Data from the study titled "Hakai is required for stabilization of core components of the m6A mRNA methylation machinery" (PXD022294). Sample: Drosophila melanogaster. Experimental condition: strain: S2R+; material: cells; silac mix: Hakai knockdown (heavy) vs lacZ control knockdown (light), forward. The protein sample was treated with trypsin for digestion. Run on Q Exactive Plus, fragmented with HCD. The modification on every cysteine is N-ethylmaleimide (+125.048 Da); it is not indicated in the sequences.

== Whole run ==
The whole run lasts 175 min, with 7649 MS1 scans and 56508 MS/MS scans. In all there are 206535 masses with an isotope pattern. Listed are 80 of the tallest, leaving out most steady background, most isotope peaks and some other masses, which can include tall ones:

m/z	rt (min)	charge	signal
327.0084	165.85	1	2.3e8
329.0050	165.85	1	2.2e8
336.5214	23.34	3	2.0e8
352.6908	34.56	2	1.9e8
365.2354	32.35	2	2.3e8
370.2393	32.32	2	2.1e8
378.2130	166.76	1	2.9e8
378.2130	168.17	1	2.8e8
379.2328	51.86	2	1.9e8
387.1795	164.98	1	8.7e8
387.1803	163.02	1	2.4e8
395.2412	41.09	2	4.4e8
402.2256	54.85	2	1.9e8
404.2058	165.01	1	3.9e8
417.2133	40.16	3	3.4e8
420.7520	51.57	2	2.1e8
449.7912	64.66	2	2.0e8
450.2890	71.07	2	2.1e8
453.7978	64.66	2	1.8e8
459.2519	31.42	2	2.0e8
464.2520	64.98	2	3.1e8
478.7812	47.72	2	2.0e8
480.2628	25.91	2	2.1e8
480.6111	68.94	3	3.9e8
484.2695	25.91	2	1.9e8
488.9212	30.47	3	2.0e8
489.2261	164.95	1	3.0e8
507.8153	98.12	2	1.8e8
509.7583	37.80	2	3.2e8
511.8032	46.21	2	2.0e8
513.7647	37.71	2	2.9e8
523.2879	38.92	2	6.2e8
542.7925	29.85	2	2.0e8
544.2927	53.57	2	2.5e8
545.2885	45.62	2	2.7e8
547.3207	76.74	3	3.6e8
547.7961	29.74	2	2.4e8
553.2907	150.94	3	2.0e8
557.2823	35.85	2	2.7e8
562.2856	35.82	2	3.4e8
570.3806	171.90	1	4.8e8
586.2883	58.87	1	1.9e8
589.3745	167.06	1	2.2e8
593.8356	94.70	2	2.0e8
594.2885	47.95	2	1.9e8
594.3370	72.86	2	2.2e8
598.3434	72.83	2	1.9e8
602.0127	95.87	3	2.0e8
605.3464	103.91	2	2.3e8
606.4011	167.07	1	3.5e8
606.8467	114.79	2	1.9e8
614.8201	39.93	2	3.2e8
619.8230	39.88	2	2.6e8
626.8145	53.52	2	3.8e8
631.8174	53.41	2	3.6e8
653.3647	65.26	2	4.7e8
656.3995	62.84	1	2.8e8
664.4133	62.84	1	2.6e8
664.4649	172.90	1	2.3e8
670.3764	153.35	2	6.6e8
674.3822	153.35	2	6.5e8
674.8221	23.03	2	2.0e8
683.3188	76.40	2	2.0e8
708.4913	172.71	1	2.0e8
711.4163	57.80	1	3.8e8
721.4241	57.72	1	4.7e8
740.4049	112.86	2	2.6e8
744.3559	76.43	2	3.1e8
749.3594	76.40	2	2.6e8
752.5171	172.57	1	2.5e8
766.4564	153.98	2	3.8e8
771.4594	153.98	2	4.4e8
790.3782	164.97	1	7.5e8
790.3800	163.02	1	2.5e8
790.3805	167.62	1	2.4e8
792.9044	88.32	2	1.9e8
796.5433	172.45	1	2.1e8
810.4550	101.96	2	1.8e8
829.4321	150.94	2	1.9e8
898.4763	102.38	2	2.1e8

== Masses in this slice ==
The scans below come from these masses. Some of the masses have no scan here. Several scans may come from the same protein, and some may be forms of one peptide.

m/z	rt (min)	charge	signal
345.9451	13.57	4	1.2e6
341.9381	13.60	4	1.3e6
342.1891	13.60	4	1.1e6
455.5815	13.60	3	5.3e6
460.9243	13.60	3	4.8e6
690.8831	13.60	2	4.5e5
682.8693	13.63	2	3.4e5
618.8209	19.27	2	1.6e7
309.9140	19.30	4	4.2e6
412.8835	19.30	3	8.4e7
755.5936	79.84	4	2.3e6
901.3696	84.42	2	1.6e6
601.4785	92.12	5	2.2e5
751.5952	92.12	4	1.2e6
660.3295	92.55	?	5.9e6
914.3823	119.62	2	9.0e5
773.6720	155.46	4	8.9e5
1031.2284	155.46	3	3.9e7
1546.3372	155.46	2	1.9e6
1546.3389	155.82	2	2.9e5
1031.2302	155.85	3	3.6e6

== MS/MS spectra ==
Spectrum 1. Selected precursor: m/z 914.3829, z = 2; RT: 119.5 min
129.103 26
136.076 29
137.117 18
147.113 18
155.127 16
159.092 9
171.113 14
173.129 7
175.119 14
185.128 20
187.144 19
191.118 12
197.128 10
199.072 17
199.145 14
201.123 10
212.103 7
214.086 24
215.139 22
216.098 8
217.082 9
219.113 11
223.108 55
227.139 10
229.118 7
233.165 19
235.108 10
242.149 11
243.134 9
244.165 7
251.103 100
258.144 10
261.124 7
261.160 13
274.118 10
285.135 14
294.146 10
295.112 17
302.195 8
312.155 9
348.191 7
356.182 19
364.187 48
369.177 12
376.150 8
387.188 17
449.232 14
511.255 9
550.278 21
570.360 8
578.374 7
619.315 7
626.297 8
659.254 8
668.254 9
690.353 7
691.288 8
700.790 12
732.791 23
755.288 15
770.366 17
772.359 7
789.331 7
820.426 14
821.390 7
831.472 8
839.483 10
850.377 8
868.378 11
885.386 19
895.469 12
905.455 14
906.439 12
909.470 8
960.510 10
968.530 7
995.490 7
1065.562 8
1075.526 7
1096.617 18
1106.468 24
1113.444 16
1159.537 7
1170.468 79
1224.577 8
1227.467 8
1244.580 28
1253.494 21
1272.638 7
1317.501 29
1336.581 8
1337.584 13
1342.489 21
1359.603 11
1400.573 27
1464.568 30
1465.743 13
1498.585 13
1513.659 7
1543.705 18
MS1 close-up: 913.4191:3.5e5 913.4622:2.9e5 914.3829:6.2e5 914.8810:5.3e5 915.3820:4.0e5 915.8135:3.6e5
Suggested sequence: [+42.0106]-SSLGVDCMLSGDSDM[+15.9949]K
Match confidence: 35%
Protein: T-complex protein 1 subunit epsilon (CCT5, Q7KKI0), if the peptide is right
Peak assignments:
* 129.103 = y1-H2O
* 147.113 = y1
* 199.072 = b2-H2O
* 217.082 = b2
* 294.146 = y2
* 312.155 = b3-H2O
* 369.177 = b4-H2O
* 387.188 = b4
* 668.254 = y6
* 691.288 = y7-CH4SO
* 755.288 = y7
* 868.378 = y8
* 1227.467 = y10
* 1342.489 = y11
* 1498.585 = y13

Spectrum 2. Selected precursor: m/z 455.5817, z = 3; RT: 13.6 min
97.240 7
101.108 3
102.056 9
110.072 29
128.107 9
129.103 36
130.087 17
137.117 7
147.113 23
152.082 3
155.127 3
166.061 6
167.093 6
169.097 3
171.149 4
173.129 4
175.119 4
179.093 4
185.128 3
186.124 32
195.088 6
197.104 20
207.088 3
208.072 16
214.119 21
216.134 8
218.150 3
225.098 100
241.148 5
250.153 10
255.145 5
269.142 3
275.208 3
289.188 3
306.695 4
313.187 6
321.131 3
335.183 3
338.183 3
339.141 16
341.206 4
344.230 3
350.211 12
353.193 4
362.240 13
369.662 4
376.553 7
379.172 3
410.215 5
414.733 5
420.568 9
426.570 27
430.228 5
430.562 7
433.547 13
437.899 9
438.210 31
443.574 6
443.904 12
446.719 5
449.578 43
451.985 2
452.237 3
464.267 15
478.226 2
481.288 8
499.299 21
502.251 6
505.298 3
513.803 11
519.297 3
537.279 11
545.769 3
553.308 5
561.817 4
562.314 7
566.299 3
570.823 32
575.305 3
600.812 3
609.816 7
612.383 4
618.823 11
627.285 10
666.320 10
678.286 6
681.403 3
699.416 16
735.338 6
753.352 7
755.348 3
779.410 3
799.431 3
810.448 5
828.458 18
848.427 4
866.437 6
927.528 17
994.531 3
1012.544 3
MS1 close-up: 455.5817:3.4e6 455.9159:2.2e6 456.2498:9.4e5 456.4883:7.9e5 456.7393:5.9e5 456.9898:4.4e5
Suggested sequence: SHNVVESLHSKK
Match confidence: 99%
Protein: T-complex protein 1 subunit epsilon (CCT5, Q7KKI0)
Peak assignments:
* 101.108 = imm(K)
* 102.056 = imm(E)
* 110.072 = imm(H)
* 129.103 = y1-H2O
* 130.087 = y1-NH3
* 147.113 = y1
* 186.124 = internal NV-CO
* 197.104 = a2
* 207.088 = b2-H2O
* 214.119 = internal NV
* 216.134 = internal SK
* 225.098 = b2
* 241.148 = y4-H2O 2+
* 250.153 = y4 2+
* 269.142 = b5 2+
* 275.208 = y2
* 306.695 = y5 2+
* 313.187 = internal NVV
* 321.131 = b3-H2O
* 335.183 = internal HSK-H2O
* 338.183 = internal SLH
* 339.141 = b3
* 341.206 = y6-H2O 2+
* 344.230 = y3-H2O
* 350.211 = y6 2+
* 353.193 = internal HSK
* 362.240 = y3
* 410.215 = a4
* 414.733 = y7 2+
* 426.570 = y11 3+
* 438.210 = b4
* 449.578 = prec-H2O 3+
* 464.267 = y8 2+
* 481.288 = y4-H2O
* 499.299 = y4
* 502.251 = b9 2+
* 513.803 = y9 2+
* 537.279 = b5
* 545.769 = b10 2+
* 561.817 = y10-H2O 2+
* 562.314 = y10-NH3 2+
* 570.823 = y10 2+
* 600.812 = b11-H2O 2+
* 609.816 = b11 2+
* 612.383 = y5
* 666.320 = b6
* 681.403 = y6-H2O
* 699.416 = y6
* 735.338 = b7-H2O
* 753.352 = b7
* 810.448 = y7-H2O
* 828.458 = y7
* 848.427 = b8-H2O
* 866.437 = b8
* 927.528 = y8

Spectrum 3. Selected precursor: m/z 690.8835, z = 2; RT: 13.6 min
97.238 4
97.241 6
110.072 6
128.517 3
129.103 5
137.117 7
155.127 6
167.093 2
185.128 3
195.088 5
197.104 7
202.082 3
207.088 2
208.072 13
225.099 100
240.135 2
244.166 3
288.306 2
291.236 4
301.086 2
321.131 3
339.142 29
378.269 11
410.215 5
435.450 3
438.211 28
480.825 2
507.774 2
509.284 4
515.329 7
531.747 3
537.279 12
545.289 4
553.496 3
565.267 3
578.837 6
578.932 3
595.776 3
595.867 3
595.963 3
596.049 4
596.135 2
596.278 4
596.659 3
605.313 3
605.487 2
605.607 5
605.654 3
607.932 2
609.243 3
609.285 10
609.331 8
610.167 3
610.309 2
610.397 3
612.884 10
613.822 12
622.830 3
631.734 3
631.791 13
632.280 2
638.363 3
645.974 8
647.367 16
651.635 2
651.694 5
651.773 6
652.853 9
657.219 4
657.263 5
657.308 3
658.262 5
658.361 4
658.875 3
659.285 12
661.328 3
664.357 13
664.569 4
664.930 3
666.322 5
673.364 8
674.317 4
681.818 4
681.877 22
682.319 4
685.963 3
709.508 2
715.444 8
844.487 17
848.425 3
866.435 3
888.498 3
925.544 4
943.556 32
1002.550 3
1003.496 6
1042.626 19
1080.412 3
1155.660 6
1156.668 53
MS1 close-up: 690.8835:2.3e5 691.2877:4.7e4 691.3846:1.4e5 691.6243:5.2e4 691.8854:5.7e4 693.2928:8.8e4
Relative to scan 2, this peptide measures about 16.03 Da heavier. Recurring here: that scan's b2, b3, b4, b5, b6 and b8. Shifted by that mass: scan 2's y2 to 291.236, y3 to 378.269, y4 to 515.329, y6 to 715.444, y7 to 844.487.
Suggested sequence: SHNVVESLHSK[+8.0142]K[+8.0142]
Match confidence: 99%
Protein: T-complex protein 1 subunit epsilon (CCT5, Q7KKI0)
Peak assignments:
* 110.072 = imm(H)
* 137.117 = y1-H2O
* 155.127 = y1
* 197.104 = a2
* 207.088 = b2-H2O
* 225.099 = b2
* 291.236 = y2
* 321.131 = b3-H2O
* 339.142 = b3
* 378.269 = y3
* 410.215 = a4
* 438.211 = b4
* 509.284 = a5
* 515.329 = y4
* 537.279 = b5
* 578.837 = y10 2+
* 605.313 = b11-NH3 2+
* 610.397 = y5-H2O
* 613.822 = b11 2+
* 638.363 = y11-H2O 2+
* 647.367 = y11 2+
* 666.322 = b6
* 681.877 = prec-H2O 2+
* 715.444 = y6
* 844.487 = y7
* 848.425 = b8-H2O
* 866.435 = b8
* 925.544 = y8-H2O
* 943.556 = y8
* 1003.496 = b9
* 1042.626 = y9
* 1156.668 = y10

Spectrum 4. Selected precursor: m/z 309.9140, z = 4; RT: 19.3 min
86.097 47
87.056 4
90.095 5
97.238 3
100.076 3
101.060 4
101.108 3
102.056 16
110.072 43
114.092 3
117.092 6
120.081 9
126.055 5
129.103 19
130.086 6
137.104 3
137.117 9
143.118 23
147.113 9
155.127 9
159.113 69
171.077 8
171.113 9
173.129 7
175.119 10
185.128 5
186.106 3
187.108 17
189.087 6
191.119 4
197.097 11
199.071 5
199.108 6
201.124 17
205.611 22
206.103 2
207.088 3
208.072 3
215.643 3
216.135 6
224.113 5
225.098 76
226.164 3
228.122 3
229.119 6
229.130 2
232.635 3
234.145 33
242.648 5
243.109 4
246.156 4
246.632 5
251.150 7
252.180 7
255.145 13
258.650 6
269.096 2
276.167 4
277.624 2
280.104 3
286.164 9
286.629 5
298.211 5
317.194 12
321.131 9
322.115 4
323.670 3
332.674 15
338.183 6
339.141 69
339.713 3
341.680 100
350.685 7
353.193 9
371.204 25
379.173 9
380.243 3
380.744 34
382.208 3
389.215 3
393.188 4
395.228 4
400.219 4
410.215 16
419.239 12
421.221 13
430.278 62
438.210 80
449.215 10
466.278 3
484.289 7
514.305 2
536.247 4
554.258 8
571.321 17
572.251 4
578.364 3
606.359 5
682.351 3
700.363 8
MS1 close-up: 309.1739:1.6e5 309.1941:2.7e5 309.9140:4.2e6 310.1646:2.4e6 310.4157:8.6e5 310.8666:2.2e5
Against scan 2, this peptide measures about 128.10 Da lighter. Recurring here: that scan's b2, b3, b4 and y1. Moved by the same mass, divided by the ion's charge: that scan's y3 to 234.145 (y2 here), y4 to 371.204 (y3 here), y4 2+ to 186.106 (y3 2+ here), y5 to 484.289 (y4 here), y5 2+ to 242.648 (y4 2+ here).
Suggested sequence: SHNVVESLHSK
Match confidence: 99%
Protein: T-complex protein 1 subunit epsilon (CCT5, Q7KKI0)
Peak assignments:
* 86.097 = imm(L/I)
* 87.056 = imm(N)
* 101.108 = imm(K)
* 102.056 = imm(E)
* 110.072 = imm(H)
* 129.103 = y1-H2O
* 130.086 = y1-NH3
* 147.113 = y1
* 173.129 = internal SL-CO
* 186.106 = y3 2+
* 201.124 = internal SL
* 207.088 = b2-H2O
* 216.135 = y2-H2O
* 225.098 = b2
* 229.119 = internal VE
* 234.145 = y2
* 242.648 = y4 2+
* 251.150 = internal LH
* 286.164 = y5 2+
* 321.131 = b3-H2O
* 322.115 = b3-NH3
* 338.183 = y9 3+
* 339.141 = b3
* 341.680 = y6-H2O 2+
* 350.685 = y6 2+
* 353.193 = y3-H2O
* 371.204 = y3
* 400.219 = y7 2+
* 410.215 = a4
* 438.210 = b4
* 466.278 = y4-H2O
* 484.289 = y4
* 571.321 = y5
* 682.351 = y6-H2O
* 700.363 = y6

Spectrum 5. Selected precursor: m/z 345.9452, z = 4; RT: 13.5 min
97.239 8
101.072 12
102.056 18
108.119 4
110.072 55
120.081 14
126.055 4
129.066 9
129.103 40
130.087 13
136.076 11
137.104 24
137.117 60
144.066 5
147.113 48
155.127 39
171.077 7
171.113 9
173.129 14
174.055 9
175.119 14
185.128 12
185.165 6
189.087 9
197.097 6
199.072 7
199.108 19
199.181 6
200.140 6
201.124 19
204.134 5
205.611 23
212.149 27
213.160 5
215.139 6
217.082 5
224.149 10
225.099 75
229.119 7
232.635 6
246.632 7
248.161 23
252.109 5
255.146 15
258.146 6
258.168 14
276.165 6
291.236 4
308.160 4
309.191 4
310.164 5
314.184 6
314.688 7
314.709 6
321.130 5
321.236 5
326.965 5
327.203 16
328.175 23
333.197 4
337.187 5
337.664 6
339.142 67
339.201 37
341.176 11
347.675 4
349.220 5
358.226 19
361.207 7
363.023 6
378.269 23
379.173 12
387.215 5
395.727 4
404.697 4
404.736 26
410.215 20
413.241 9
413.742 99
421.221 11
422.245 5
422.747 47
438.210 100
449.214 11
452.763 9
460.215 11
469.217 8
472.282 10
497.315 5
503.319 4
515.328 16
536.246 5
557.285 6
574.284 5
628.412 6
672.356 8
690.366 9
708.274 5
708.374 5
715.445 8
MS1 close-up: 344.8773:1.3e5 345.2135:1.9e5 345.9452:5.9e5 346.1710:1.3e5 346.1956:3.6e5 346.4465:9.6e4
Same neutral mass as scan 3, in a different charge state and at about the same time. Shared peaks include that scan's b2, b3, b4, y1, y2, y3, y4 and y6.
Suggested sequence: SHNVVESLHSK[+8.0142]K[+8.0142]
Match confidence: 99%
Protein: T-complex protein 1 subunit epsilon (CCT5, Q7KKI0)
Peak assignments:
* 102.056 = imm(E)
* 110.072 = imm(H)
* 137.117 = y1-H2O
* 155.127 = y1
* 225.099 = b2
* 258.168 = y4 2+
* 291.236 = y2
* 314.709 = y5 2+
* 321.130 = b3-H2O
* 339.142 = b3
* 349.220 = y6-H2O 2+
* 358.226 = y6 2+
* 361.207 = internal HSK[+8.0142]
* 378.269 = y3
* 410.215 = a4
* 413.742 = y7-H2O 2+
* 422.747 = y7 2+
* 438.210 = b4
* 472.282 = y8 2+
* 497.315 = y4-H2O
* 515.328 = y4
* 628.412 = y5
* 715.445 = y6

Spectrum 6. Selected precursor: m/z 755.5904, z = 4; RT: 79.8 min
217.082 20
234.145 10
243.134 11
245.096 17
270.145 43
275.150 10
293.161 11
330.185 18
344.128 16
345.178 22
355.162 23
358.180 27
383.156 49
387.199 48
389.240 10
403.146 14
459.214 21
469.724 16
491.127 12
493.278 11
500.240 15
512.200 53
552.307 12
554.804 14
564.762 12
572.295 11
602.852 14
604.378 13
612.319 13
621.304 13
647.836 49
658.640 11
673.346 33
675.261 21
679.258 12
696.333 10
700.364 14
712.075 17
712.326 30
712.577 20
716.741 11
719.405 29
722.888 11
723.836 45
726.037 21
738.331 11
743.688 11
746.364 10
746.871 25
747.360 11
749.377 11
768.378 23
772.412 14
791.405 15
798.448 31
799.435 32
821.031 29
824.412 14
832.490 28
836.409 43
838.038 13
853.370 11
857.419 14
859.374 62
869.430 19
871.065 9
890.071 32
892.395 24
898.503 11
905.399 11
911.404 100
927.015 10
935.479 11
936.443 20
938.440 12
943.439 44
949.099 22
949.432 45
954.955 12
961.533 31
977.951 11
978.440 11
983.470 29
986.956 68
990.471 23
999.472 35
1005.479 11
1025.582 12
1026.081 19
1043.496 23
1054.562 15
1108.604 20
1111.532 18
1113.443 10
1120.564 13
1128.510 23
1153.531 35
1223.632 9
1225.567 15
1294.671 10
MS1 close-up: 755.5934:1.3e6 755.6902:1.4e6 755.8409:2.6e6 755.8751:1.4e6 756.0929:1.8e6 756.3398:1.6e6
Suggested sequence: SSLGVDCM[+15.9949]LSGDSDM[+15.9949]KSHNVVESLHSK
Match confidence: 99%
Protein: T-complex protein 1 subunit epsilon (CCT5, Q7KKI0)
Peak assignments:
* 234.145 = y2
* 270.145 = b3-H2O
* 345.178 = b4
* 491.127 = internal DCM[+15.9949]
* 700.364 = y6
* 712.075 = y25 4+
* 712.326 = y25 4+ isotope
* 712.577 = y25 4+ 2nd isotope
* 799.435 = y7
* 821.031 = y21 3+
* 857.419 = y15 2+
* 859.374 = y22 3+
* 892.395 = y23 3+
* 898.503 = y8
* 911.404 = y24 3+
* 943.439 = y17 2+
* 949.099 = y25 3+
* 949.432 = y25 3+ isotope
* 954.955 = y18-CH4SO 2+
* 977.951 = y18-H2O 2+
* 978.440 = y18-NH3 2+
* 986.956 = y18 2+
* 1043.496 = y19 2+
Probable co-eluting peptide: SEADFEIDTSKLR/2 at m/z 755.87, with b2 217.082, b4 403.146, y5 604.378, b6 679.258, y6 719.405, y7 832.490, y8 961.533, y9 1108.604, y10 1223.632, y11 1294.671

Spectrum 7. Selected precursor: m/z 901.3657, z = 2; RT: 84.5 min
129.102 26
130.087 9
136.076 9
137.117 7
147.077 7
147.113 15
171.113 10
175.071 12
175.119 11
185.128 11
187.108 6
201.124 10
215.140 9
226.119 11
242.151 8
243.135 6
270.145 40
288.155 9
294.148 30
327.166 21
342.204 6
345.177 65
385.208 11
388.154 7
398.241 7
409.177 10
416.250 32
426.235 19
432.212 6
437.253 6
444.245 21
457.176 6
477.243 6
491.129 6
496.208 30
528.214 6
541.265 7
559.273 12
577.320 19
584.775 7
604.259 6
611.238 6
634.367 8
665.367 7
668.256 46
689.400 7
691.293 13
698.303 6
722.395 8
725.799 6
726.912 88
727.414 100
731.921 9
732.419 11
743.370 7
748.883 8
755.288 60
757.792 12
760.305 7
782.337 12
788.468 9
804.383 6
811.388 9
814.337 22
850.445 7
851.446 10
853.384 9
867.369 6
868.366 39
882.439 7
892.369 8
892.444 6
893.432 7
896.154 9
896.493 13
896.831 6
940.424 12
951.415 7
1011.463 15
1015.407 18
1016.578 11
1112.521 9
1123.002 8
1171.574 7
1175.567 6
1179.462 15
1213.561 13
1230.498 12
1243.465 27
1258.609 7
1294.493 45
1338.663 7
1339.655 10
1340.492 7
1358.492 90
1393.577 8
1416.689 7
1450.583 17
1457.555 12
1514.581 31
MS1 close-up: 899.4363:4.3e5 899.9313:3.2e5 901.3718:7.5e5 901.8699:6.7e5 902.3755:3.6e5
Suggested sequence: SSLGVDCM[+15.9949]LSGDSDM[+15.9949]K
Match confidence: 90%
Protein: T-complex protein 1 subunit epsilon (CCT5, Q7KKI0)
Peak assignments:
* 129.102 = y1-H2O
* 130.087 = y1-NH3
* 147.077 = a2
* 147.113 = y1
* 171.113 = internal LG
* 175.071 = b2
* 201.124 = internal SL
* 270.145 = b3-H2O
* 288.155 = b3
* 294.148 = y2
* 327.166 = b4-H2O
* 345.177 = b4
* 385.208 = internal LGVD
* 409.177 = y3
* 416.250 = a5
* 426.235 = b5-H2O
* 432.212 = y4-CH4SO
* 444.245 = b5
* 491.129 = internal DCM[+15.9949]
* 496.208 = y4
* 541.265 = b6-H2O
* 559.273 = b6
* 604.259 = y6-CH4SO
* 611.238 = y5
* 668.256 = y6
* 691.293 = y7-CH4SO
* 725.799 = y13-CH4SO 2+
* 755.288 = y7
* 757.792 = y13 2+
* 782.337 = y14-CH4SO 2+
* 814.337 = y14 2+
* 868.366 = y8
* 892.369 = prec-H2O 2+
* 951.415 = y9-CH4SO
* 1015.407 = y9
* 1179.462 = y10-CH4SO
* 1243.465 = y10
* 1294.493 = y11-CH4SO
* 1340.492 = y11-H2O
* 1358.492 = y11
* 1450.583 = y13-CH4SO
* 1457.555 = y12
* 1514.581 = y13

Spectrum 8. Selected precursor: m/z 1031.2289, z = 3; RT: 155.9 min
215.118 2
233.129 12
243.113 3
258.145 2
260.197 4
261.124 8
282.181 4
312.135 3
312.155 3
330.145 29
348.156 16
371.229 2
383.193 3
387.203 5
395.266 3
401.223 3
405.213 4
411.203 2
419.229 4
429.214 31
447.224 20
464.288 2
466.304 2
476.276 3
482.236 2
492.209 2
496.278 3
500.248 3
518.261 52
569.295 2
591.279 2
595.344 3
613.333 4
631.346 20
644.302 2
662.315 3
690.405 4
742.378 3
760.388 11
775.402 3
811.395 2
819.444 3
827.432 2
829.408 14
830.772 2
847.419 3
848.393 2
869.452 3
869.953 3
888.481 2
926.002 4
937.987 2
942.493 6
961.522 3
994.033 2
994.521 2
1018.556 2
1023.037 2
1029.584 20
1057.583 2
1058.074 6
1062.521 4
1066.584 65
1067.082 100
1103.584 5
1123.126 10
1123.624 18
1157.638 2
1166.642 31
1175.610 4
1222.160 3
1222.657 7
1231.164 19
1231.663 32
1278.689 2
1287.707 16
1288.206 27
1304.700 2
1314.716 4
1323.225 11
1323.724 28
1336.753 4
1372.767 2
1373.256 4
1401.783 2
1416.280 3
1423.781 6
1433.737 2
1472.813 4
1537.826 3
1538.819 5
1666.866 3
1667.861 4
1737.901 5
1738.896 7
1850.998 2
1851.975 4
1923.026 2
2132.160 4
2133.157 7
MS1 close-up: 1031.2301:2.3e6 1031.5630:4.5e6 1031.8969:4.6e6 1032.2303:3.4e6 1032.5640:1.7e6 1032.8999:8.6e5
Suggested sequence: [+42.0106]-AFSVALESIPLALAENSGLHPIETLSELK
Match confidence: 90%
Protein: T-complex protein 1 subunit epsilon (CCT5, Q7KKI0)
Peak assignments:
* 233.129 = a2
* 243.113 = b2-H2O
* 258.145 = internal SVA
* 260.197 = y2
* 261.124 = b2
* 282.181 = internal PLA
* 330.145 = b3-H2O
* 348.156 = b3
* 371.229 = y3-H2O
* 395.266 = internal IPLA
* 401.223 = y7-H2O 2+
* 405.213 = internal FSVA
* 419.229 = a4
* 429.214 = b4-H2O
* 447.224 = b4
* 466.304 = internal PLALA
* 476.276 = y4
* 500.248 = b5-H2O
* 518.261 = b5
* 595.344 = internal PLALAE
* 613.333 = b6-H2O
* 631.346 = b6
* 690.405 = y6
* 742.378 = b7-H2O
* 760.388 = b7
* 819.444 = y7
* 829.408 = b8-H2O
* 847.419 = b8
* 869.452 = y16 2+
* 869.953 = y16 2+ isotope
* 926.002 = y17 2+
* 942.493 = b9-H2O
* 961.522 = y18 2+
* 1023.037 = b20-H2O 2+
* 1029.584 = y9
* 1057.583 = y20-H2O 2+
* 1058.074 = y20-NH3 2+
* 1066.584 = y20 2+
* 1067.082 = y20 2+ isotope
* 1123.126 = y21 2+
* 1123.624 = y21 2+ isotope
* 1157.638 = y22-H2O 2+
* 1166.642 = y10
* 1222.160 = y23-H2O 2+
* 1222.657 = y23-NH3 2+
* 1231.164 = y23 2+
* 1231.663 = y23 2+ isotope
* 1287.707 = y24 2+
* 1288.206 = y24 2+ isotope
* 1314.716 = y25-NH3 2+
* 1323.225 = y25 2+
* 1323.724 = y25 2+ isotope
* 1336.753 = y12
* 1372.767 = y26 2+
* 1416.280 = y27 2+
* 1423.781 = y13
* 1537.826 = y14
* 1538.819 = y14 isotope
* 1666.866 = y15
* 1667.861 = y15 isotope
* 1737.901 = y16
* 1738.896 = b17-NH3
* 1850.998 = y17
* 2132.160 = y20
* 2133.157 = y20 isotope

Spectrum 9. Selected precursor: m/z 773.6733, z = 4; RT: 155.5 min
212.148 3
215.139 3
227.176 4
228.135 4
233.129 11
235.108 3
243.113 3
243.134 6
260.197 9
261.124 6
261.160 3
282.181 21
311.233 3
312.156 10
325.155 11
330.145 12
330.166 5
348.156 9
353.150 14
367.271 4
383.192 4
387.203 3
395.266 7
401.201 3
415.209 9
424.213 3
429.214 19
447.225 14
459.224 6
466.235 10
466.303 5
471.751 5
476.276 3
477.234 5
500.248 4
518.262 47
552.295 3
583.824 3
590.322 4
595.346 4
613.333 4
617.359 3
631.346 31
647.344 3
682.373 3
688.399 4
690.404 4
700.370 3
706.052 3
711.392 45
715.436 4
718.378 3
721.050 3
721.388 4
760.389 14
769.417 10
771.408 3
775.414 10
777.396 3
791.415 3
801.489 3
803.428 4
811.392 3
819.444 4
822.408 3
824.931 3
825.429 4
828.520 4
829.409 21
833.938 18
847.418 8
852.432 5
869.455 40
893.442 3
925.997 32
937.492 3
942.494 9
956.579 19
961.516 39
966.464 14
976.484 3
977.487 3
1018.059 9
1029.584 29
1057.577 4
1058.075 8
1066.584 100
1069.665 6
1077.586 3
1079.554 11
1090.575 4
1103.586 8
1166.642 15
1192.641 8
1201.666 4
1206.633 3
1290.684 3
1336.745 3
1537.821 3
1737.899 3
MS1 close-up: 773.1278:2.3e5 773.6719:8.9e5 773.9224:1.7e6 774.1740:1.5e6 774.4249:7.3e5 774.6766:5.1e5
Same neutral mass as scan 8, at another charge and at about the same time. The peaks in common include scan 8's y10, y12, y14, y16, y16 2+, y17 2+, y18 2+ and y20 2+.
Suggested sequence: [+42.0106]-AFSVALESIPLALAENSGLHPIETLSELK
Match confidence: 85%
Protein: T-complex protein 1 subunit epsilon (CCT5, Q7KKI0)
Peak assignments:
* 215.139 = internal TL
* 233.129 = a2
* 235.108 = internal FS
* 243.113 = b2-H2O
* 243.134 = internal LE
* 260.197 = y2
* 261.124 = b2
* 282.181 = internal PLA
* 312.156 = internal LES-H2O
* 330.145 = b3-H2O
* 330.166 = internal LES
* 348.156 = b3
* 395.266 = internal IPLA
* 401.201 = internal ALES
* 429.214 = b4-H2O
* 447.225 = b4
* 466.303 = internal PLALA
* 476.276 = y4
* 500.248 = b5-H2O
* 518.262 = b5
* 583.824 = y10 2+
* 595.346 = internal PLALAE
* 613.333 = b6-H2O
* 631.346 = b6
* 690.404 = y6
* 711.392 = y20 3+
* 760.389 = b7
* 769.417 = y14 2+
* 819.444 = y7
* 824.931 = y15-H2O 2+
* 825.429 = y15-NH3 2+
* 829.409 = b8-H2O
* 833.938 = y15 2+
* 847.418 = b8
* 869.455 = y16 2+
* 925.997 = y17 2+
* 942.494 = b9-H2O
* 961.516 = y18 2+
* 1018.059 = y19 2+
* 1029.584 = y9
* 1058.075 = y20-NH3 2+
* 1066.584 = y20 2+
* 1166.642 = y10
* 1336.745 = y12
* 1537.821 = y14
* 1737.899 = y16

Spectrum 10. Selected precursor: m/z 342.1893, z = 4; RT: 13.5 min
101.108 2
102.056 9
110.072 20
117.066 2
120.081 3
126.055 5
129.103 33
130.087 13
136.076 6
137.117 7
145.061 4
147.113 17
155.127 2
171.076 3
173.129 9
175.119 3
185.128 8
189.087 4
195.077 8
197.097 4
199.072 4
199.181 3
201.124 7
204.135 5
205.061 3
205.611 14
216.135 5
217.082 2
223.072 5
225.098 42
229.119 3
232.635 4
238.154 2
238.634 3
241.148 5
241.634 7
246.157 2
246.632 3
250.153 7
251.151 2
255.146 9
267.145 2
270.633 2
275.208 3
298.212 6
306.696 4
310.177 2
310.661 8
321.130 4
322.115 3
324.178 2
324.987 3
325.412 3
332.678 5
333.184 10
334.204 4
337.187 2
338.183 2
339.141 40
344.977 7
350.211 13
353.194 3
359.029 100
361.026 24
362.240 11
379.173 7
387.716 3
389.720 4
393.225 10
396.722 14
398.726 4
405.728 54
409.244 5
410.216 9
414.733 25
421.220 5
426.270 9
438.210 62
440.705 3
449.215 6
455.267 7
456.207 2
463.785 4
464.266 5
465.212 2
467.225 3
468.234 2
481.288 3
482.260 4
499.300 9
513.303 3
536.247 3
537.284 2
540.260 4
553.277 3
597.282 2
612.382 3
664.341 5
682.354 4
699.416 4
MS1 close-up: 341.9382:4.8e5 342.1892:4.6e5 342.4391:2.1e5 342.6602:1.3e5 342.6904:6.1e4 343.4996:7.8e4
Suggested sequence: SHNVVESLHSKK with an M+1 precursor
Match confidence: 99%
Protein: T-complex protein 1 subunit epsilon (CCT5, Q7KKI0)
Peak assignments:
* 101.108 = imm(K)
* 102.056 = imm(E)
* 110.072 = imm(H)
* 129.103 = y1-H2O
* 130.087 = y1-NH3
* 147.113 = y1
* 173.129 = internal SL-CO
* 189.087 = internal ES-CO
* 199.072 = internal ES-H2O
* 201.124 = internal SL
* 216.135 = internal SK
* 217.082 = internal ES
* 225.098 = b2
* 229.119 = internal VE
* 241.148 = y4-H2O 2+
* 250.153 = y4 2+
* 251.151 = internal LH
* 275.208 = y2
* 306.696 = y5 2+
* 321.130 = b3-H2O
* 322.115 = b3-NH3
* 338.183 = internal SLH
* 339.141 = b3
* 350.211 = y6 2+
* 353.194 = internal HSK
* 362.240 = y3
* 405.728 = y7-H2O 2+
* 410.216 = a4
* 414.733 = y7 2+
* 438.210 = b4
* 464.266 = y8 2+
* 467.225 = internal ESLH
* 481.288 = y4-H2O
* 499.300 = y4
* 537.284 = b5
* 612.382 = y5
* 699.416 = y6

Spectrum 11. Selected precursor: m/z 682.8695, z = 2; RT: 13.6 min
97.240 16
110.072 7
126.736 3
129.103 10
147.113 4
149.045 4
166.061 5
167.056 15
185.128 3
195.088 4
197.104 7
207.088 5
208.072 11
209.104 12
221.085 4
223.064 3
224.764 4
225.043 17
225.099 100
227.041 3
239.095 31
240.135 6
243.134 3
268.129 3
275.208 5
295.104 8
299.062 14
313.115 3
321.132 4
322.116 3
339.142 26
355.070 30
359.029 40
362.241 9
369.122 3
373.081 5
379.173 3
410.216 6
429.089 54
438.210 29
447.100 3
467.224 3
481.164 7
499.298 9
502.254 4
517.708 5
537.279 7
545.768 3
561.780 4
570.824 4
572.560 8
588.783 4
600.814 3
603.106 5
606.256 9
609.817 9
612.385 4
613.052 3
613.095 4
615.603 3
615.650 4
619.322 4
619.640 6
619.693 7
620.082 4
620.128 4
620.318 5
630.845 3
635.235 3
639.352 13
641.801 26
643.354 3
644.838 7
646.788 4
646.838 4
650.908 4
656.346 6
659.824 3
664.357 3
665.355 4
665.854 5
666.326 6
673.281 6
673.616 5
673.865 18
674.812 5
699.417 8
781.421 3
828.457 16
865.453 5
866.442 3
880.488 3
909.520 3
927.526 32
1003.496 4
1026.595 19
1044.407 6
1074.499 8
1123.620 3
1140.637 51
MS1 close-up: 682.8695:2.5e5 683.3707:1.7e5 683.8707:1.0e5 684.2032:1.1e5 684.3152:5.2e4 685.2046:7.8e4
The same neutral mass as scan 2, in a different charge state and at about the same time. The peaks in common include scan 2's y2, y3, y4, y5, y6, y7, y8 and y10 2+.
Suggested sequence: SHNVVESLHSKK
Match confidence: 99%
Protein: T-complex protein 1 subunit epsilon (CCT5, Q7KKI0)
Peak assignments:
* 110.072 = imm(H)
* 129.103 = y1-H2O
* 147.113 = y1
* 197.104 = a2
* 207.088 = b2-H2O
* 225.099 = b2
* 275.208 = y2
* 321.132 = b3-H2O
* 322.116 = b3-NH3
* 339.142 = b3
* 362.241 = y3
* 410.216 = a4
* 438.210 = b4
* 467.224 = internal ESLH
* 499.298 = y4
* 502.254 = b9 2+
* 537.279 = b5
* 545.768 = b10 2+
* 570.824 = y10 2+
* 600.814 = b11-H2O 2+
* 609.817 = b11 2+
* 612.385 = y5
* 630.845 = y11-NH3 2+
* 639.352 = y11 2+
* 666.326 = b6
* 673.865 = prec-H2O 2+
* 699.417 = y6
* 828.457 = y7
* 866.442 = b8
* 909.520 = y8-H2O
* 927.526 = y8
* 1003.496 = b9
* 1026.595 = y9
* 1123.620 = y10-NH3
* 1140.637 = y10

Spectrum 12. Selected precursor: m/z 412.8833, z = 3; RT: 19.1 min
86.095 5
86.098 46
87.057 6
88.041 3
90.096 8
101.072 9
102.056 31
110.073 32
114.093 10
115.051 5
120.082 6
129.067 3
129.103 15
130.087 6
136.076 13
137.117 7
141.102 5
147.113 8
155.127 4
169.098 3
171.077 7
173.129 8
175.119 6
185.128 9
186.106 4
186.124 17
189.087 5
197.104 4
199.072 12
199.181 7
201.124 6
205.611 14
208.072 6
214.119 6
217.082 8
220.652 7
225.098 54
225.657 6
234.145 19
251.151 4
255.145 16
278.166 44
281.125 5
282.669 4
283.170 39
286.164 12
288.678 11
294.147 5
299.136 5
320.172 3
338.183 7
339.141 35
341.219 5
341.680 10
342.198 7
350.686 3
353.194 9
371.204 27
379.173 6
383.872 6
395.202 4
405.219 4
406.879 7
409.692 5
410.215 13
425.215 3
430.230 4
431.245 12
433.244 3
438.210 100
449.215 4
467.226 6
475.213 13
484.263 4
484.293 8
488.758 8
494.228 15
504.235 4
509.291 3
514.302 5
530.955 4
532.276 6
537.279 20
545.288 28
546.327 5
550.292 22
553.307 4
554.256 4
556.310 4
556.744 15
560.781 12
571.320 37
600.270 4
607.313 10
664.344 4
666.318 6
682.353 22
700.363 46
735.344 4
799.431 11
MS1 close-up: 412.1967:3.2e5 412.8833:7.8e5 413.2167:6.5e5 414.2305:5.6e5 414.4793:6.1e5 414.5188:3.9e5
Same neutral mass as scan 4, at another charge and at about the same time. Recurring here: scan 4's y2, y3, y3 2+, y4, y5, y5 2+, y6 and y6 2+.
Suggested sequence: SHNVVESLHSK
Match confidence: 99%
Protein: T-complex protein 1 subunit epsilon (CCT5, Q7KKI0)
Peak assignments:
* 86.098 = imm(L/I)
* 87.057 = imm(N)
* 102.056 = imm(E)
* 110.073 = imm(H)
* 129.103 = y1-H2O
* 130.087 = y1-NH3
* 147.113 = y1
* 173.129 = internal SL-CO
* 186.106 = y3 2+
* 186.124 = internal NV-CO
* 189.087 = internal ES-CO
* 197.104 = a2
* 199.072 = internal ES-H2O
* 201.124 = internal SL
* 214.119 = internal NV
* 217.082 = internal ES
* 225.098 = b2
* 234.145 = y2
* 251.151 = internal LH
* 286.164 = y5 2+
* 320.172 = internal SLH-H2O
* 338.183 = internal SLH
* 339.141 = b3
* 341.680 = y6-H2O 2+
* 350.686 = y6 2+
* 353.194 = y3-H2O
* 371.204 = y3
* 383.872 = y10 3+
* 406.879 = prec-H2O 3+
* 410.215 = a4
* 425.215 = internal SLHS
* 438.210 = b4
* 467.226 = internal ESLH
* 484.293 = y4
* 537.279 = b5
* 553.307 = y5-H2O
* 571.320 = y5
* 666.318 = b6
* 682.353 = y6-H2O
* 700.363 = y6
* 735.344 = b7-H2O
* 799.431 = y7

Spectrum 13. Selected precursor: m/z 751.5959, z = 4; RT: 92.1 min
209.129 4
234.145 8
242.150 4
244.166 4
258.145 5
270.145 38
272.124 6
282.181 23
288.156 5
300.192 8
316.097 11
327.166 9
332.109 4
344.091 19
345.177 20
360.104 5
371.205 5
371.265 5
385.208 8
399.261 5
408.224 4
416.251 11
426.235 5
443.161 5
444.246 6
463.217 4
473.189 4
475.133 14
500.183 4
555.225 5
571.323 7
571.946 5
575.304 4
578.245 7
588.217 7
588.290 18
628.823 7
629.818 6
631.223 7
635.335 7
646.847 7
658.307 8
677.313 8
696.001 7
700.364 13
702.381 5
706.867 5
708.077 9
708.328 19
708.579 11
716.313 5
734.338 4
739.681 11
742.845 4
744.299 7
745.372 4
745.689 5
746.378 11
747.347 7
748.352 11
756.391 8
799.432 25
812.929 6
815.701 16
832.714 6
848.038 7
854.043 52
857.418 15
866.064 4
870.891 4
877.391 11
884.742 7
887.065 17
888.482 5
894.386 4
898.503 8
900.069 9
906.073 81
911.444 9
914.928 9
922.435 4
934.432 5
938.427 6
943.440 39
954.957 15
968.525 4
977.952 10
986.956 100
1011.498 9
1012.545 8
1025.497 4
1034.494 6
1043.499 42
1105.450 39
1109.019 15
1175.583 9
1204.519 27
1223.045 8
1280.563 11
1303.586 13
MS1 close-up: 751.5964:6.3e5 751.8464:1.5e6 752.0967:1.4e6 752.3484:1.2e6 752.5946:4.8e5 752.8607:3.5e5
Against scan 6, this peptide measures about 15.98 Da lighter. The peaks in common include that scan's y2, y6, y7, y8, y15 2+, y17 2+, y18 2+ and y19 2+. Shifted by that mass, divided by the ion's charge: that scan's y21 3+ to 815.701, y22 3+ to 854.043, y23 3+ to 887.065, y24 3+ to 906.073, y25 4+ to 708.077.
Suggested sequence: SSLGVDCMLSGDSDM[+15.9949]KSHNVVESLHSK
Match confidence: 99%
Protein: T-complex protein 1 subunit epsilon (CCT5, Q7KKI0)
Peak assignments:
* 234.145 = y2
* 258.145 = internal SLG
* 270.145 = b3-H2O
* 272.124 = internal GVD
* 288.156 = b3
* 316.097 = internal DC-CO
* 327.166 = b4-H2O
* 332.109 = internal CM-CO
* 344.091 = internal DC
* 345.177 = b4
* 360.104 = internal CM
* 371.205 = y3
* 385.208 = internal LGVD
* 416.251 = a5
* 426.235 = b5-H2O
* 443.161 = internal VDC
* 444.246 = b5
* 473.189 = internal CML
* 475.133 = internal DCM
* 500.183 = internal GVDC
* 571.323 = y5
* 571.946 = y15 3+
* 575.304 = y10 2+
* 588.217 = internal DCML
* 658.307 = y18 3+
* 696.001 = y19 3+
* 700.364 = y6
* 708.077 = y25 4+
* 708.328 = y25 4+ isotope
* 708.579 = y25 4+ 2nd isotope
* 739.681 = y20 3+
* 756.391 = y13 2+
* 799.432 = y7
* 815.701 = y21 3+
* 854.043 = y22 3+
* 857.418 = y15 2+
* 887.065 = y23 3+
* 898.503 = y8
* 906.073 = y24 3+
* 911.444 = y17-CH4SO 2+
* 914.928 = y16 2+
* 934.432 = y17-H2O 2+
* 943.440 = y17 2+
* 954.957 = y18-CH4SO 2+
* 977.952 = y18-H2O 2+
* 986.956 = y18 2+
* 1011.498 = y19-CH4SO 2+
* 1012.545 = y9
* 1034.494 = y19-H2O 2+
* 1043.499 = y19 2+
* 1109.019 = y20 2+
* 1223.045 = y21 2+
* 1280.563 = y22 2+

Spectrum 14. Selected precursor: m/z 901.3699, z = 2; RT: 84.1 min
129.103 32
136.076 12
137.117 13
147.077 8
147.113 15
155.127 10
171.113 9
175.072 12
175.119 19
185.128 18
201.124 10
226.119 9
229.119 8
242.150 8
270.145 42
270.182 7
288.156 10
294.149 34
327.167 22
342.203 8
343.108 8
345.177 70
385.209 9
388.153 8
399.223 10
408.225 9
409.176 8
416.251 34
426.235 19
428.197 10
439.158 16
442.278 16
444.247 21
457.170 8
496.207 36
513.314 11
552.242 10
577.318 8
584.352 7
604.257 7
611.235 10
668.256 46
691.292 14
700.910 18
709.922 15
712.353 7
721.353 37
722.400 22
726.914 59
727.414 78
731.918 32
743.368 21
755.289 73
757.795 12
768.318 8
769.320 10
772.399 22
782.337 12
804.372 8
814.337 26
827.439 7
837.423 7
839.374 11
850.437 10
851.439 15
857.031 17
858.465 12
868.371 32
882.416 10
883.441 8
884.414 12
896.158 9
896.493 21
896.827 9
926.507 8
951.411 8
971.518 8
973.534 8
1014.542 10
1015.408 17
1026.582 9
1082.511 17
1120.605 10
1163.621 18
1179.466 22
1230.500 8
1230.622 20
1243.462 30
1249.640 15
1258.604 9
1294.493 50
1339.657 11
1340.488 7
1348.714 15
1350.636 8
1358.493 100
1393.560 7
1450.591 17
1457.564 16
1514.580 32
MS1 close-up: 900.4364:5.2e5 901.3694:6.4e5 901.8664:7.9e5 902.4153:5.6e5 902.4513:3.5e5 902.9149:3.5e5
The same precursor as scan 7 and at about the same time. Recurring here: scan 7's y8, y9, y10, y11, y12, y13, y13 2+ and y14 2+.
Suggested sequence: SSLGVDCM[+15.9949]LSGDSDM[+15.9949]K
Match confidence: 99%
Protein: T-complex protein 1 subunit epsilon (CCT5, Q7KKI0)
Peak assignments:
* 129.103 = y1-H2O
* 147.077 = a2
* 147.113 = y1
* 175.072 = b2
* 270.145 = b3-H2O
* 270.182 = internal LGV
* 288.156 = b3
* 294.149 = y2
* 327.167 = b4-H2O
* 345.177 = b4
* 385.209 = internal LGVD
* 409.176 = y3
* 416.251 = a5
* 426.235 = b5-H2O
* 444.247 = b5
* 496.207 = y4
* 604.257 = y6-CH4SO
* 611.235 = y5
* 668.256 = y6
* 691.292 = y7-CH4SO
* 755.289 = y7
* 757.795 = y13 2+
* 769.320 = b7-H2O
* 782.337 = y14-CH4SO 2+
* 804.372 = y8-CH4SO
* 814.337 = y14 2+
* 868.371 = y8
* 951.411 = y9-CH4SO
* 1015.408 = y9
* 1179.466 = y10-CH4SO
* 1243.462 = y10
* 1294.493 = y11-CH4SO
* 1340.488 = y11-H2O
* 1358.493 = y11
* 1393.560 = b13
* 1450.591 = y13-CH4SO
* 1457.564 = y12
* 1514.580 = y13

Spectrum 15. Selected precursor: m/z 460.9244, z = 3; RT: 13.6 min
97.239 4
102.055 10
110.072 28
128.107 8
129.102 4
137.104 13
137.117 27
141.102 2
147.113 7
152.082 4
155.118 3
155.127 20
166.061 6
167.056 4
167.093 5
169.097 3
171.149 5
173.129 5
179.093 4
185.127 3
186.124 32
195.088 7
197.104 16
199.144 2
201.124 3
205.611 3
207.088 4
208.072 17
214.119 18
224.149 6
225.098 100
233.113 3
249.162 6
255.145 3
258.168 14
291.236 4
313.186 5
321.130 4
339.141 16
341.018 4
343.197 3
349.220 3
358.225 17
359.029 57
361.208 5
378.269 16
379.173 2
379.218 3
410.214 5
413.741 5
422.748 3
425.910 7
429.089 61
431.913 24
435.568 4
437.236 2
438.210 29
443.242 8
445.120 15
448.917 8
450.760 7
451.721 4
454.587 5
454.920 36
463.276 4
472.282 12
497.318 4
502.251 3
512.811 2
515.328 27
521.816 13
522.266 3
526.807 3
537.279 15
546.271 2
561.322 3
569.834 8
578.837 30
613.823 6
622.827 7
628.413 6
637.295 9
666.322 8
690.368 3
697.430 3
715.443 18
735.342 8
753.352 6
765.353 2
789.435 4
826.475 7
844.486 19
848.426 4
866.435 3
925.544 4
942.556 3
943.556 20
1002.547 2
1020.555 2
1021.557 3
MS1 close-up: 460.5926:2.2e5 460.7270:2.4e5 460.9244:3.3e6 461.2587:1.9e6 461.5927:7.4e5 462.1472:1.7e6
The same neutral mass as scan 5, at another charge and at about the same time. Recurring here: that scan's y3, y4, y4 2+, y5, y6, y6 2+, y7 2+ and y8 2+.
Suggested sequence: SHNVVESLHSK[+8.0142]K[+8.0142]
Match confidence: 99%
Protein: T-complex protein 1 subunit epsilon (CCT5, Q7KKI0)
Peak assignments:
* 102.055 = imm(E)
* 110.072 = imm(H)
* 137.117 = y1-H2O
* 155.127 = y1
* 171.149 = internal VV-CO
* 173.129 = internal SL-CO
* 186.124 = internal NV-CO
* 197.104 = a2
* 199.144 = internal VV
* 201.124 = internal SL
* 207.088 = b2-H2O
* 214.119 = internal NV
* 224.149 = internal SK[+8.0142]
* 225.098 = b2
* 249.162 = y4-H2O 2+
* 258.168 = y4 2+
* 291.236 = y2
* 313.186 = internal NVV
* 321.130 = b3-H2O
* 339.141 = b3
* 343.197 = internal HSK[+8.0142]-H2O
* 349.220 = y6-H2O 2+
* 358.225 = y6 2+
* 361.208 = internal HSK[+8.0142]
* 378.269 = y3
* 410.214 = a4
* 413.741 = y7-H2O 2+
* 422.748 = y7 2+
* 431.913 = y11 3+
* 438.210 = b4
* 454.920 = prec-H2O 3+
* 463.276 = y8-H2O 2+
* 472.282 = y8 2+
* 497.318 = y4-H2O
* 502.251 = b9 2+
* 512.811 = y9-H2O 2+
* 515.328 = y4
* 521.816 = y9 2+
* 537.279 = b5
* 569.834 = y10-H2O 2+
* 578.837 = y10 2+
* 613.823 = b11 2+
* 628.413 = y5
* 666.322 = b6
* 697.430 = y6-H2O
* 715.443 = y6
* 735.342 = b7-H2O
* 753.352 = b7
* 826.475 = y7-H2O
* 844.486 = y7
* 848.426 = b8-H2O
* 866.435 = b8
* 925.544 = y8-H2O
* 943.556 = y8

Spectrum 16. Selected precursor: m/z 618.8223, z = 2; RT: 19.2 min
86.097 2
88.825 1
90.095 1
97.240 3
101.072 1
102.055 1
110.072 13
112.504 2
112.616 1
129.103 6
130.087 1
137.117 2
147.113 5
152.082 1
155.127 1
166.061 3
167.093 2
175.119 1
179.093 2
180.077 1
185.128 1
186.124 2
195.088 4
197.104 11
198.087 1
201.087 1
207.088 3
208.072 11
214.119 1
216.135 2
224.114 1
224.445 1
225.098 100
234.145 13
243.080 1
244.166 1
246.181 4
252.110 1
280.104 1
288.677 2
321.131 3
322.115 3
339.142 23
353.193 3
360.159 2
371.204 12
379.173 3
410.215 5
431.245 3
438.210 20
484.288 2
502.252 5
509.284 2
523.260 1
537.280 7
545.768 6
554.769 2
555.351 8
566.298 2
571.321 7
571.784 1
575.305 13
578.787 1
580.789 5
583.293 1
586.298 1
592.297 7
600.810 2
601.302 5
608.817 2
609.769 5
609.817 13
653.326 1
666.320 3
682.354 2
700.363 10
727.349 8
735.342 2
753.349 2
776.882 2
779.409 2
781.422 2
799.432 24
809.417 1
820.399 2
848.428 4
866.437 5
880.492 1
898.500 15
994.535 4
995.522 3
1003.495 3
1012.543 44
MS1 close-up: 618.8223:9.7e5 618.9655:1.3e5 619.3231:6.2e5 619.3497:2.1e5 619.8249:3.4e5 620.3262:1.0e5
The same neutral mass as scan 12, in a different charge state and at about the same time. Recurring here: scan 12's b6, y1, y2, y3, y4, y5, y6 and y7.
Suggested sequence: SHNVVESLHSK
Match confidence: 99%
Protein: T-complex protein 1 subunit epsilon (CCT5, Q7KKI0)
Peak assignments:
* 86.097 = imm(L/I)
* 102.055 = imm(E)
* 110.072 = imm(H)
* 129.103 = y1-H2O
* 130.087 = y1-NH3
* 147.113 = y1
* 186.124 = internal NV-CO
* 197.104 = a2
* 207.088 = b2-H2O
* 214.119 = internal NV
* 216.135 = y2-H2O
* 224.114 = internal HN-CO
* 225.098 = b2
* 234.145 = y2
* 252.110 = internal HN
* 321.131 = b3-H2O
* 322.115 = b3-NH3
* 339.142 = b3
* 353.193 = y3-H2O
* 371.204 = y3
* 410.215 = a4
* 438.210 = b4
* 484.288 = y4
* 502.252 = b9 2+
* 509.284 = a5
* 537.280 = b5
* 545.768 = b10 2+
* 566.298 = y10-H2O 2+
* 571.321 = y5
* 575.305 = y10 2+
* 609.817 = prec-H2O 2+
* 666.320 = b6
* 682.354 = y6-H2O
* 700.363 = y6
* 735.342 = b7-H2O
* 753.349 = b7
* 781.422 = y7-H2O
* 799.432 = y7
* 848.428 = b8-H2O
* 866.437 = b8
* 880.492 = y8-H2O
* 898.500 = y8
* 994.535 = y9-H2O
* 995.522 = y9-NH3
* 1003.495 = b9
* 1012.543 = y9

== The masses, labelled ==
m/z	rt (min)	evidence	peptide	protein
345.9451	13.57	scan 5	SHNVVESLHSK[+8.0142]K[+8.0142]	CCT5
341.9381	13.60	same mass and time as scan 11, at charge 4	SHNVVESLHSKK	CCT5
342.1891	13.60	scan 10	SHNVVESLHSKK with an M+1 precursor	CCT5
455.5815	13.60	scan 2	SHNVVESLHSKK	CCT5
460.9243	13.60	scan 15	SHNVVESLHSK[+8.0142]K[+8.0142]	CCT5
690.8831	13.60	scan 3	SHNVVESLHSK[+8.0142]K[+8.0142]	CCT5
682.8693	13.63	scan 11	SHNVVESLHSKK	CCT5
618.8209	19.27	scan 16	SHNVVESLHSK	CCT5
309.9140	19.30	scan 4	SHNVVESLHSK	CCT5
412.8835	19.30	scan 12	SHNVVESLHSK	CCT5
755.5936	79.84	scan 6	SSLGVDCM[+15.9949]LSGDSDM[+15.9949]KSHNVVESLHSK	CCT5
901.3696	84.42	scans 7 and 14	SSLGVDCM[+15.9949]LSGDSDM[+15.9949]K	CCT5
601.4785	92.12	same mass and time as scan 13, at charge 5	SSLGVDCMLSGDSDM[+15.9949]KSHNVVESLHSK	CCT5
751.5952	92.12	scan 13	SSLGVDCMLSGDSDM[+15.9949]KSHNVVESLHSK	CCT5
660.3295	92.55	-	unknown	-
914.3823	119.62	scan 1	[+42.0106]-SSLGVDCMLSGDSDM[+15.9949]K (only a guess)	CCT5, if the peptide is right
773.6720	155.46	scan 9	[+42.0106]-AFSVALESIPLALAENSGLHPIETLSELK	CCT5
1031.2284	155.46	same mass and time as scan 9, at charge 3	[+42.0106]-AFSVALESIPLALAENSGLHPIETLSELK	CCT5
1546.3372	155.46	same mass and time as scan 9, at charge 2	[+42.0106]-AFSVALESIPLALAENSGLHPIETLSELK	CCT5
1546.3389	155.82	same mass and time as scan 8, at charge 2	[+42.0106]-AFSVALESIPLALAENSGLHPIETLSELK	CCT5
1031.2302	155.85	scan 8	[+42.0106]-AFSVALESIPLALAENSGLHPIETLSELK	CCT5

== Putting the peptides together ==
- Scans 2, 3, 4, 5, 6, 7, 8, 9, 10, 11, 12, 13, 14, 15 and 16: 5 peptides of T-complex protein 1 subunit epsilon (CCT5, Q7KKI0). These scans cover residues 451-479 and 488-515 of its 542 residues. Scan 1 may belong here too.